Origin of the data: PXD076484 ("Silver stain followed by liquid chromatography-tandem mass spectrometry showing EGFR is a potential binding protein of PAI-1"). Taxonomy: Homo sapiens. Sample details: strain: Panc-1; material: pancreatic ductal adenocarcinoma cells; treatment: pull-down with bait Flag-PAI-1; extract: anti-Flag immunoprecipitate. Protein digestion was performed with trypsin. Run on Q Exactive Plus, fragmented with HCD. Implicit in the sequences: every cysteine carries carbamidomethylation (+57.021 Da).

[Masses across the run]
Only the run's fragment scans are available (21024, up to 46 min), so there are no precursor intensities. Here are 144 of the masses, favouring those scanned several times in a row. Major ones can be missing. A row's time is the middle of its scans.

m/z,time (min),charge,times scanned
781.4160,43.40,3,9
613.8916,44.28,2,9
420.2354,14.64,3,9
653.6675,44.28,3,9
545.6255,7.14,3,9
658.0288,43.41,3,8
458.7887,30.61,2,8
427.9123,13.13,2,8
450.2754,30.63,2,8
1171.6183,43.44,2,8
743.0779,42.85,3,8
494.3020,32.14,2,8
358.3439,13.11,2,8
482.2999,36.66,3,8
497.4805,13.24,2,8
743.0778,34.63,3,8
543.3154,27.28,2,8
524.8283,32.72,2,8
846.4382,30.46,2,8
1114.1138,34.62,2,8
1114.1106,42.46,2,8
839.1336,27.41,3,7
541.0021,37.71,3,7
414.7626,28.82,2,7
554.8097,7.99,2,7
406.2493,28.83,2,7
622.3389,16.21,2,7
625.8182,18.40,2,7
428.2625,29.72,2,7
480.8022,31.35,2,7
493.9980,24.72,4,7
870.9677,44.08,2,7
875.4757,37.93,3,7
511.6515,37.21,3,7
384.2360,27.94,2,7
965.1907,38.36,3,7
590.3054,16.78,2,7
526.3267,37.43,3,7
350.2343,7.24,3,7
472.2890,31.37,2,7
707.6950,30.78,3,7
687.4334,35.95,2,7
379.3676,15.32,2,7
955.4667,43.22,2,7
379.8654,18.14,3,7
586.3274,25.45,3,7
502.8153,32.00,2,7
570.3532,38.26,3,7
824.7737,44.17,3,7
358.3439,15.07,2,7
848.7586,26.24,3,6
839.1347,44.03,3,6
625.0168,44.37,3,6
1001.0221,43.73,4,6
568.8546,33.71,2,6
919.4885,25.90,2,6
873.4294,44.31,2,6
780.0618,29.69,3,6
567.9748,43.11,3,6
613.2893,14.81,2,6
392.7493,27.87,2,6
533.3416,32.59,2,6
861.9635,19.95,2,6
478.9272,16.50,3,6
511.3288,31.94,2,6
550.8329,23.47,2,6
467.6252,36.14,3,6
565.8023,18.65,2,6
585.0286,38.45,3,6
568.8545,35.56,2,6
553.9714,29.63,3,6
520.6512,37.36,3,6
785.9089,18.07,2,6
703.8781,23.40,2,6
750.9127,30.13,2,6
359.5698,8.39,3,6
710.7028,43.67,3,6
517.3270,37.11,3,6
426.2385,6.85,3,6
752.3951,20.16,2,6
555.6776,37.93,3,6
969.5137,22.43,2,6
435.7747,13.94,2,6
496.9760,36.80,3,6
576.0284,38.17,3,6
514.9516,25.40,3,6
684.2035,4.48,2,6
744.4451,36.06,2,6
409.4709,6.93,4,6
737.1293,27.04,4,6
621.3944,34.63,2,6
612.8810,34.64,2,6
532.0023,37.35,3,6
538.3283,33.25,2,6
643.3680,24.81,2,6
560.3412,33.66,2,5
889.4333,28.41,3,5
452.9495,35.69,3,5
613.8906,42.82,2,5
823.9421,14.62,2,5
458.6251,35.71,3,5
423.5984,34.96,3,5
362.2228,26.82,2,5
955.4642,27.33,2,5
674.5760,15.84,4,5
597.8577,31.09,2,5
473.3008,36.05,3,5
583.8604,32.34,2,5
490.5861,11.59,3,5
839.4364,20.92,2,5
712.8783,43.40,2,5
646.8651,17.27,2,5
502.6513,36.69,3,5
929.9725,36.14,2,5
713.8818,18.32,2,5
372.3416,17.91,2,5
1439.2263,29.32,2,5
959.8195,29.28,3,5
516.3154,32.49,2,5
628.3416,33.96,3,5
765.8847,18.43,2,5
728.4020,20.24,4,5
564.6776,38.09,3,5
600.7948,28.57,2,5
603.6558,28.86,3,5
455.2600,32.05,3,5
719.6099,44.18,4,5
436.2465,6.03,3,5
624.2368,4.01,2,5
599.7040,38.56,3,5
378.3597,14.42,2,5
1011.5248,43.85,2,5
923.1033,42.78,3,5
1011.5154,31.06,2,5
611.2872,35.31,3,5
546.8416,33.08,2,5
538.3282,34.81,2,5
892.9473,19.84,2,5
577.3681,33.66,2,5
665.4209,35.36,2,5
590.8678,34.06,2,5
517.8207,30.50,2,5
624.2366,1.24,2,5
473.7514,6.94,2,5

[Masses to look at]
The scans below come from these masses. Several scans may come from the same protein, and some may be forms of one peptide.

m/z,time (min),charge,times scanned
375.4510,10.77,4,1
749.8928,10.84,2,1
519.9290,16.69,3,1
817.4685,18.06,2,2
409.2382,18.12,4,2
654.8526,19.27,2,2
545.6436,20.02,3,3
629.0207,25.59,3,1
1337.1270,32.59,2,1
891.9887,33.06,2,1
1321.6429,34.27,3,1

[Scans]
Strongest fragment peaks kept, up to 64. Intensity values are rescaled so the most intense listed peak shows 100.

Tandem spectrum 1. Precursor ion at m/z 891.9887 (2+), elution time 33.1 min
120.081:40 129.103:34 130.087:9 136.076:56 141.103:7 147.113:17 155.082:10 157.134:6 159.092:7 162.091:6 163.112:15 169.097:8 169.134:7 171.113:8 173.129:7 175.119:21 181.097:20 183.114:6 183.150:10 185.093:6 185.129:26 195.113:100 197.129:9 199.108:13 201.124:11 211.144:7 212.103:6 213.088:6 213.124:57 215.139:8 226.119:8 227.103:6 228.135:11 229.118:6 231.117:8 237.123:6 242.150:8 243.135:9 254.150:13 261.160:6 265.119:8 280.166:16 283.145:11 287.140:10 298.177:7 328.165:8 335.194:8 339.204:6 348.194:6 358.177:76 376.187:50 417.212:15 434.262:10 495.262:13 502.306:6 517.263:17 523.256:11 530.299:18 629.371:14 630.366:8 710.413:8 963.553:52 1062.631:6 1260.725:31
Peak assignments: y1 = 147.11, y3 = 335.19, y4 = 434.26, y6 = 710.41, y9 = 963.55, y10 = 1062.63, y12 = 1260.73, b2 = 213.12, b3 = 376.19, b4 = 523.26, y1-H2O = 129.10, y1-NH3 = 130.09, b2-H2O = 195.11, b3-H2O = 358.18, a2 = 185.13, a3 = 348.19, a4 = 495.26, int(PG) = 155.08, int(VP-CO) = 169.13, int(PT-CO) = 171.11, int(TV-CO) = 173.13, int(PT-H2O) = 181.10, int(TV-H2O) = 183.11, int(VP) = 197.13, int(PT) = 199.11, int(TV) = 201.12, int(VPG) = 254.15, int(PTV-H2O) = 280.17, int(PTV) = 298.18, int(PGVY) = 417.21, int(PGVYI) = 530.30, int(PGVYIV) = 629.37, immonium F = 120.08, immonium Y = 136.08
Best hit: [Delta:H(2)C(2)]-VSYFPTVPGVYIVSTK - strong
Protein: Filamin-B (FLNB, O75369)

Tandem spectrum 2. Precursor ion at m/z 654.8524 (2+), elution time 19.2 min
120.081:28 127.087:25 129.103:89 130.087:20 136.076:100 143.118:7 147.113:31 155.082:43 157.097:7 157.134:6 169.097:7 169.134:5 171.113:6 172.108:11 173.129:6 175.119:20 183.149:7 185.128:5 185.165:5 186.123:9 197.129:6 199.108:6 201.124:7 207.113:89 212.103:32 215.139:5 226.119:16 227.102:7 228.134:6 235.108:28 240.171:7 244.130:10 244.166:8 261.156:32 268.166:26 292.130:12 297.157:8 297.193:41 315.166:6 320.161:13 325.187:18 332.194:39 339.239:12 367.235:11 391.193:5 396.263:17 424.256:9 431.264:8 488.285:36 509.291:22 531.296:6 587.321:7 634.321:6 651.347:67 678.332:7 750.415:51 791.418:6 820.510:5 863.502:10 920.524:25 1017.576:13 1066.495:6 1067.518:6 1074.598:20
Peak assignments: y1 = 147.11, y2 = 261.16, y3 = 332.19, y4 = 431.26, y5 = 488.29, y6 = 651.35, y7 = 750.42, y8 = 863.50, y9 = 920.52, y10 = 1017.58, y10(2+) = 509.29, y11 = 1074.60, b2 = 235.11, b3 = 292.13, y1-H2O = 129.10, y1-NH3 = 130.09, y2-NH3 = 244.13, y3-NH3 = 315.17, y6-NH3 = 634.32, a2 = 207.11, int(GP-CO) = 127.09, int(GL-CO) = 143.12, int(GP) = 155.08, int(GV) = 157.10, int(GL) = 171.11, int(GPG) = 212.10, int(GVA) = 228.13, int(PGL) = 268.17, int(VYG) = 320.16, int(GPGL) = 325.19, int(PGLV) = 367.24, int(PGLVYG) = 587.32, immonium Y = 136.08
Best hit: AYGPGLVYGVANK - very strong
Protein: Filamin-B (FLNB, O75369)

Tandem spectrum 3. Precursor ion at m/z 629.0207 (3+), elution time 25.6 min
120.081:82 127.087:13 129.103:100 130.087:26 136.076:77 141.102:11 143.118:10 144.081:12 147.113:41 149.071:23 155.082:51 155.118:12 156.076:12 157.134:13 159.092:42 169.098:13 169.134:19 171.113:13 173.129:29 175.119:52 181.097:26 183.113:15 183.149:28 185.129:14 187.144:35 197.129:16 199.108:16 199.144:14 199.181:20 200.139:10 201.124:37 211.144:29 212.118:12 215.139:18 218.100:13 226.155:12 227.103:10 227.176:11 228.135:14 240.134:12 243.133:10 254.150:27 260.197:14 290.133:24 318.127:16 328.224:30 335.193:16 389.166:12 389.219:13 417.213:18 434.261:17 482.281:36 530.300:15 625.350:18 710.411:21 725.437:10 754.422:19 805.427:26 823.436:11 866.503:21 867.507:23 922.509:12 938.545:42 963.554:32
Against scan 1, this peptide measures about 102.08 Da heavier. The peaks in common include scan 1's y1, y3, y4, y6 and y9.
Peak assignments: y1 = 147.11, y3 = 335.19, y4 = 434.26, y6 = 710.41, y8 = 866.50, y9 = 963.55, y9(2+) = 482.28, b7 = 823.44, b8 = 922.51, y1-H2O = 129.10, y1-NH3 = 130.09, b2-NH3 = 211.14, b7-H2O = 805.43, int(VPG) = 254.15, int(PGVY) = 417.21, int(PGVYI) = 530.30, immonium F = 120.08, immonium Y = 136.08, y8 iso1 = 867.51
Best hit: KVSYFPTVPGVYIVSTK - strong
Protein: Filamin-B (FLNB, O75369)

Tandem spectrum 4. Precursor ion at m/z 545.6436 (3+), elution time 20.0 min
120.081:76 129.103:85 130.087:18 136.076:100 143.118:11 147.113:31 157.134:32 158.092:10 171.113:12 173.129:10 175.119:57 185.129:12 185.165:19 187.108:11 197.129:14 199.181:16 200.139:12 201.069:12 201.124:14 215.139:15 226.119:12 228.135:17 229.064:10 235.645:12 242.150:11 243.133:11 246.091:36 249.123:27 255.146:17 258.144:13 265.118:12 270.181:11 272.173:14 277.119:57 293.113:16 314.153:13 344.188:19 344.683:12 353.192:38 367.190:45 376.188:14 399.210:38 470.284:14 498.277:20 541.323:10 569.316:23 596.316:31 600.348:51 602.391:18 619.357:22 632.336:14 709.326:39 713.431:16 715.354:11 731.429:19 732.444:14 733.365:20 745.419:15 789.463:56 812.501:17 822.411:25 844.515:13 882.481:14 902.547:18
Peak assignments: y1 = 175.12, y2 = 272.17, y5 = 619.36, y6 = 732.44, y7 = 789.46, y8 = 902.55, b5 = 596.32, b6(2+) = 367.19, y1-NH3 = 158.09, y2-NH3 = 255.15, int(GIS) = 258.14, immonium F = 120.08
Best hit: RLPNN[Deamidated]HIGISFIPR - weak; alternatively RLPN[Deamidated]NHIGISFIPR - weak
Protein: Filamin-B (FLNB, O75369)

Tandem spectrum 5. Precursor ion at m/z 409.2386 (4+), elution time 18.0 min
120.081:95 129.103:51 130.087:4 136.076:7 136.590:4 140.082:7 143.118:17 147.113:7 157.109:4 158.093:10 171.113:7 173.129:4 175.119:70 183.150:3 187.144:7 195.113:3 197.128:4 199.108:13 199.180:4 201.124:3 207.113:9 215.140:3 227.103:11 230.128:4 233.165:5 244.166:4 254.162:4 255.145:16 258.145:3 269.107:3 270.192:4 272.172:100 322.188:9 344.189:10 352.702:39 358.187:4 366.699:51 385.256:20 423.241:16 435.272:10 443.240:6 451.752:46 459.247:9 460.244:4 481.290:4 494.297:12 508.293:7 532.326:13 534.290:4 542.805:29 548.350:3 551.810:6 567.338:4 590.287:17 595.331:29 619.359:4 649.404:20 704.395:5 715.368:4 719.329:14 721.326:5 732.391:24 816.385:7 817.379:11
Peak assignments: y1 = 175.12, y2 = 272.17, y2(2+) = 136.59, y3 = 385.26, y4 = 532.33, y5 = 619.36, b2 = 270.19, b4 = 481.29, b5 = 595.33, b6 = 732.39, b6(2+) = 366.70, b7(2+) = 423.24, b8(2+) = 451.75, b9(2+) = 508.29, b10(2+) = 551.81, y1-H2O = 157.11, y1-NH3 = 158.09, y2-H2O = 254.16, y2-NH3 = 255.15, b6-NH3 = 715.37, b6-NH3(2+) = 358.19, b8-NH3(2+) = 443.24, b10-H2O(2+) = 542.81, a5 = 567.34, a6 = 704.40, int(IG-CO) = 143.12, int(IG) = 171.11, int(IS-CO) = 173.13, int(IS) = 201.12, int(GIS) = 258.15, immonium F = 120.08
Best hit: RLPNNHIGISFIPR - very strong
Protein: Filamin-B (FLNB, O75369)
Probably co-isolated: FKMPEMHFR/3 at m/z 408.20, with y2 = 322.19, y3 = 459.25, y4 = 590.29, y5 = 719.33, y6 = 816.39

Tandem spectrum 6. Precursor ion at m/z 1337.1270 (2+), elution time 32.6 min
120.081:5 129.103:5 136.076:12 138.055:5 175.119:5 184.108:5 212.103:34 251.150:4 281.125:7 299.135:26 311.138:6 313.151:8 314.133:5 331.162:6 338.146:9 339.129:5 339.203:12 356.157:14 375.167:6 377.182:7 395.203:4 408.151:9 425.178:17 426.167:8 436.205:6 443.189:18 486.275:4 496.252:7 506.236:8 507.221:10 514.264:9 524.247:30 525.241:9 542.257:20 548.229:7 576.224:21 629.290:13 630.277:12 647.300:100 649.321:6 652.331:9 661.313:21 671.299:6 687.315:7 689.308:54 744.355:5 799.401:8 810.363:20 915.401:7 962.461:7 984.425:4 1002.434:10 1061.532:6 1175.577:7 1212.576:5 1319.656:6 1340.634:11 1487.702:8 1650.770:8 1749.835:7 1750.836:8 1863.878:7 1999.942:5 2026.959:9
Peak assignments: y5 = 436.21, y7 = 647.30, y8 = 810.36, b5 = 576.22, b6 = 689.31, b8 = 915.40, b9 = 1002.43, b11 = 1212.58, b12 = 1340.63, b13 = 1487.70, b13(2+) = 744.36, b14 = 1650.77, b15 = 1749.84, b16 = 1863.88, y4-H2O = 331.16, y7-H2O = 629.29, y7-NH3 = 630.28, b6-H2O = 671.30, b9-H2O = 984.43, a5 = 548.23, a6 = 661.31, int(PN-CO) = 184.11, int(PN) = 212.10, int(HI) = 251.15, int(PNS-H2O) = 281.13, int(PNS) = 299.14, int(FY) = 311.14, int(PES) = 314.13, int(PLQ) = 339.20, int(PNSG) = 356.16, int(NYP) = 375.17, int(YVN) = 377.18, int(GSHI) = 395.20, int(PNSGS) = 443.19, int(PLQF) = 486.28, int(PNSGSV) = 542.26, int(PESPLQ) = 652.33, immonium F = 120.08, immonium Y = 136.08, b15 iso1 = 1750.84
Best hit: YMGSHIPESPLQFYVNYPNSGSVS - very strong
Protein: Filamin-B (FLNB, O75369)

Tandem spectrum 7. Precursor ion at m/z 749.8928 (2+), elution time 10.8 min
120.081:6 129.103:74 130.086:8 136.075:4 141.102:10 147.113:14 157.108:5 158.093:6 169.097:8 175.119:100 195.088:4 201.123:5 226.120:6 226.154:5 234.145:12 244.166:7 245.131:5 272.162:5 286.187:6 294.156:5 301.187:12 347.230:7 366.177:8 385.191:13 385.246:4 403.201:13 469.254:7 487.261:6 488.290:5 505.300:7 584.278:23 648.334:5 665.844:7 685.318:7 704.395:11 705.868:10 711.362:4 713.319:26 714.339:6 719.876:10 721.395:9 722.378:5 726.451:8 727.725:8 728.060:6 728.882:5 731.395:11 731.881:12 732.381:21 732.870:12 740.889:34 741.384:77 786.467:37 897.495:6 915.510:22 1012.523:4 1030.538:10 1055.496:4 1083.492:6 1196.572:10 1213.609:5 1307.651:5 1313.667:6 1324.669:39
Peak assignments: y1 = 175.12, y6 = 786.47, y7 = 915.51, y8 = 1030.54, y11(2+) = 665.84, b2 = 169.10, b5 = 469.25, b6 = 584.28, b7 = 713.32, b10 = 1083.49, b11 = 1196.57, b12 = 1324.67, y1-H2O = 157.11, y1-NH3 = 158.09, y2-NH3 = 286.19, y7-H2O = 897.50, y8-H2O = 1012.52, y11-NH3 = 1313.67, y12-NH3(2+) = 705.87, b12-NH3 = 1307.65, a2 = 141.10, a10 = 1055.50, p-H2O(2+) = 740.89, p-NH3(2+) = 741.38
Best hit: APSGRDEPCLLKR - very strong
Protein: Filamin-B (FLNB, O75369)

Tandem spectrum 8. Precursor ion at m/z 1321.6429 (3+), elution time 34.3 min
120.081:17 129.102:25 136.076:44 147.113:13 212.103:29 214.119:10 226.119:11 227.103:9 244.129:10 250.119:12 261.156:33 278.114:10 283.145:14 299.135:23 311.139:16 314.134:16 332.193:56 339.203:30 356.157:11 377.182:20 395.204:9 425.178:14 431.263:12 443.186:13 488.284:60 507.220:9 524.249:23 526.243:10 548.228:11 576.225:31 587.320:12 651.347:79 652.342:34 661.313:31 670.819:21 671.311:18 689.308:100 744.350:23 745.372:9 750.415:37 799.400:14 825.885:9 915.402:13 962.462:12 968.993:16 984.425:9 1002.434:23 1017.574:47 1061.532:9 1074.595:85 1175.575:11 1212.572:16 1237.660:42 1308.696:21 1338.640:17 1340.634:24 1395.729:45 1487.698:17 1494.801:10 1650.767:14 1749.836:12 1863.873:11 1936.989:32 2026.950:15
Compared with scan 6, this peptide measures about 1289.67 Da heavier. Recurring here: scan 6's b9, b11, b12, b13, b13(2+), b14, b15 and b16. Moved by the same mass: scan 6's y7 to 1936.99 (y20 here).
Peak assignments: y1 = 147.11, y2 = 261.16, y3 = 332.19, y4 = 431.26, y5 = 488.28, y6 = 651.35, y7 = 750.42, y10 = 1017.57, y11 = 1074.60, y12 = 1237.66, y13 = 1308.70, y14 = 1395.73, y15 = 1494.80, y20 = 1936.99, y20(2+) = 968.99, b5 = 576.23, b6 = 689.31, b8 = 915.40, b9 = 1002.43, b11 = 1212.57, b12 = 1340.63, b12(2+) = 670.82, b13 = 1487.70, b13(2+) = 744.35, b14 = 1650.77, b14(2+) = 825.89, b15 = 1749.84, b16 = 1863.87, b17 = 2026.95, y1-H2O = 129.10, y2-NH3 = 244.13, b9-H2O = 984.43, a5 = 548.23, a6 = 661.31, int(PN) = 212.10, int(VN) = 214.12, int(PE) = 227.10, int(NY-CO) = 250.12, int(NY) = 278.11, int(FY-CO) = 283.15, int(PNS) = 299.14, int(FY) = 311.14, int(PES) = 314.13, int(PLQ) = 339.20, int(PNSG) = 356.16, int(YVN) = 377.18, int(GSHI) = 395.20, int(PNSGS) = 443.19, int(FYVN) = 524.25, int(PGLVYG) = 587.32, immonium F = 120.08, immonium Y = 136.08
Best hit: YMGSHIPESPLQFYVNYPNSGSVSAYGPGLVYGVANK - very strong
Protein: Filamin-B (FLNB, O75369)

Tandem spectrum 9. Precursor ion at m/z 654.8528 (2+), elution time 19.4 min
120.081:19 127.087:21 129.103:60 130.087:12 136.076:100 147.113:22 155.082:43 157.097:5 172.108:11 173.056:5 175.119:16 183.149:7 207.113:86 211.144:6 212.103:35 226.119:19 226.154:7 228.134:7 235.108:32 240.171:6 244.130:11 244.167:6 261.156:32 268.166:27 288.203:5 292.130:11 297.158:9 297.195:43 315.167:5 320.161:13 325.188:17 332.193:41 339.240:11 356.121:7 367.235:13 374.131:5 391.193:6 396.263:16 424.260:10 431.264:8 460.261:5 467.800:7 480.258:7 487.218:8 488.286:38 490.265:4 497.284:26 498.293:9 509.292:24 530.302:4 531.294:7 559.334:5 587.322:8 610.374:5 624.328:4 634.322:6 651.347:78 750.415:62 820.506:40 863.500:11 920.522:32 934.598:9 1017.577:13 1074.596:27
The same precursor as scan 2 and at about the same time. The peaks in common include that scan's y5, y6, y7, y8, y9, y10, y10(2+) and y11.
Peak assignments: y1 = 147.11, y2 = 261.16, y3 = 332.19, y4 = 431.26, y5 = 488.29, y6 = 651.35, y7 = 750.42, y8 = 863.50, y9 = 920.52, y10 = 1017.58, y10(2+) = 509.29, y11 = 1074.60, b2 = 235.11, b3 = 292.13, y1-H2O = 129.10, y1-NH3 = 130.09, y2-NH3 = 244.13, y3-NH3 = 315.17, y6-NH3 = 634.32, a2 = 207.11, int(GP-CO) = 127.09, int(GP) = 155.08, int(GV) = 157.10, int(GPG) = 212.10, int(GVA) = 228.13, int(PGL) = 268.17, int(VYG) = 320.16, int(GPGL) = 325.19, int(PGLV) = 367.24, int(PGLVY) = 530.30, int(PGLVYG) = 587.32, immonium Y = 136.08
Best hit: AYGPGLVYGVANK - very strong
Protein: Filamin-B (FLNB, O75369)

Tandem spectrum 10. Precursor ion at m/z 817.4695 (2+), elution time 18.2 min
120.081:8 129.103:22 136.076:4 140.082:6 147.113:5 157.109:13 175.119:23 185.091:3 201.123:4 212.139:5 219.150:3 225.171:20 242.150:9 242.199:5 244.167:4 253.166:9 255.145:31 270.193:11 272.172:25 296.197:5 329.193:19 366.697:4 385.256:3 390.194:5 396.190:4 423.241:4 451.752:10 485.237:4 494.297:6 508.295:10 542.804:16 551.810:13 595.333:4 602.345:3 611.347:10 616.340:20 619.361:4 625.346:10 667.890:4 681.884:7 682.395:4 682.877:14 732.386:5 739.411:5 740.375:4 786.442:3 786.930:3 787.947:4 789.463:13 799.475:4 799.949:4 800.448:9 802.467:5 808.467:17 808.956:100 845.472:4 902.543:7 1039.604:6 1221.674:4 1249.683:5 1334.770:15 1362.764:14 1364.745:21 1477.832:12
Same neutral mass as scan 5, at another charge and at about the same time. The peaks in common include scan 5's b7(2+), b8(2+), b9(2+), b10(2+), y1, y2, y3 and y5.
Peak assignments: y1 = 175.12, y2 = 272.17, y3 = 385.26, y5 = 619.36, y7 = 789.46, y8 = 902.54, y9 = 1039.60, y12 = 1364.75, y12(2+) = 682.88, y13 = 1477.83, y13(2+) = 739.41, b2 = 270.19, b5 = 595.33, b6 = 732.39, b7 = 845.47, b7(2+) = 423.24, b8(2+) = 451.75, b9(2+) = 508.30, b10(2+) = 551.81, b11 = 1249.68, b11(2+) = 625.35, b12 = 1362.76, b12(2+) = 681.88, y1-H2O = 157.11, y2-NH3 = 255.15, b2-NH3 = 253.17, b10-H2O(2+) = 542.80, b11-H2O(2+) = 616.34, a2 = 242.20, a12 = 1334.77, p-H2O(2+) = 808.47, p-NH3(2+) = 808.96, int(IS) = 201.12, immonium F = 120.08
Best hit: RLPNNHIGISFIPR - very strong
Protein: Filamin-B (FLNB, O75369)

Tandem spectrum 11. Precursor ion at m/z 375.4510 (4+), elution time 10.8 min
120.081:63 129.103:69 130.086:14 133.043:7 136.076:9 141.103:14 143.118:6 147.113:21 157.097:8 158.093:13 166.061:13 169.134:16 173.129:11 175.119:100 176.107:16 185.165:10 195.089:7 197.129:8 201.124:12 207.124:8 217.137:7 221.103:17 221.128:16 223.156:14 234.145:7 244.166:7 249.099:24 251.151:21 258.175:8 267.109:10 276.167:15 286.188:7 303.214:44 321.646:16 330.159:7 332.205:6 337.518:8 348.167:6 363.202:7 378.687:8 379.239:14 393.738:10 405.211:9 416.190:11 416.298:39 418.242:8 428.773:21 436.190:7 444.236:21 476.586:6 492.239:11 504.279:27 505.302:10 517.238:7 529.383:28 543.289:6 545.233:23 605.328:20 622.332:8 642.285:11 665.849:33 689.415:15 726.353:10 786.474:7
The same neutral mass as scan 7, at another charge and at about the same time. The peaks in common include that scan's y1, y6 and y11(2+).
Peak assignments: y1 = 175.12, y2 = 303.21, y3 = 416.30, y4 = 529.38, y5 = 689.42, y6 = 786.47, y6(2+) = 393.74, y10(2+) = 622.33, y11(2+) = 665.85, y11(3+) = 444.24, y12(3+) = 476.59, y1-NH3 = 158.09, y2-NH3 = 286.19, a2 = 141.10, int(SGRD) = 416.19, int(PSGRDE) = 642.29, immonium C(cam) = 133.04
Best hit: APSGRDEPCLLKR - very strong
Protein: Filamin-B (FLNB, O75369)

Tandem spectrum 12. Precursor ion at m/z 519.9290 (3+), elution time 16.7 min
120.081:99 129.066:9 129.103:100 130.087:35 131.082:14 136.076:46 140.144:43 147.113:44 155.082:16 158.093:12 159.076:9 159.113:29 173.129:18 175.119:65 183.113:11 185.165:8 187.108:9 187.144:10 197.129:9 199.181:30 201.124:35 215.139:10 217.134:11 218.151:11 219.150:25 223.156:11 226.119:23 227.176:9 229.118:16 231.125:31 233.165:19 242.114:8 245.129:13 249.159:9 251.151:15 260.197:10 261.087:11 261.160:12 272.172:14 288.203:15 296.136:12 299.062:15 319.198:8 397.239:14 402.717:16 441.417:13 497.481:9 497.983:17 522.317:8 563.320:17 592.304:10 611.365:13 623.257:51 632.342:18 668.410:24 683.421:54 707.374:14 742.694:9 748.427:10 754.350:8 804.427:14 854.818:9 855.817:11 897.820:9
Peak assignments: y1 = 147.11, y2 = 218.15, y3 = 319.20, y5 = 563.32, y7 = 707.37, y8 = 804.43, y8(2+) = 402.72, b2 = 261.09, b6 = 754.35, y1-H2O = 129.10, y1-NH3 = 130.09, y2-NH3 = 201.12, y6-H2O = 632.34, b5-H2O = 623.26, int(PGS) = 242.11, immonium F = 120.08, immonium Y = 136.08
Best hit: YN[Ammonia-loss]DKHIPGSPFTAK - moderate
Protein: Filamin-B (FLNB, O75369), if the peptide is right

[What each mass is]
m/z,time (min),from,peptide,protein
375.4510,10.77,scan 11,APSGRDEPCLLKR,FLNB
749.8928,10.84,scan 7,APSGRDEPCLLKR,FLNB
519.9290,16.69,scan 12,YN[Ammonia-loss]DKHIPGSPFTAK (uncertain),"FLNB, if the peptide is right"
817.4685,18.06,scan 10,RLPNNHIGISFIPR,FLNB
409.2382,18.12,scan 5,RLPNNHIGISFIPR,FLNB
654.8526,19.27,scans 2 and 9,AYGPGLVYGVANK,FLNB
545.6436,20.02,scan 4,RLPNN[Deamidated]HIGISFIPR (site uncertain),FLNB
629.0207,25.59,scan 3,KVSYFPTVPGVYIVSTK,FLNB
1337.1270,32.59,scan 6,YMGSHIPESPLQFYVNYPNSGSVS,FLNB
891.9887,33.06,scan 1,[Delta:H(2)C(2)]-VSYFPTVPGVYIVSTK,FLNB
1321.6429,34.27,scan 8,YMGSHIPESPLQFYVNYPNSGSVSAYGPGLVYGVANK,FLNB

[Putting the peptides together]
- Scans 1, 2, 3, 4, 5, 6, 7, 8, 9, 10 and 11: 7 peptides of Filamin-B (FLNB, O75369). These scans cover residues 1802-1838, 1944-1969 and 2058-2074 of its 2602 residues. Scan 12 may belong here too.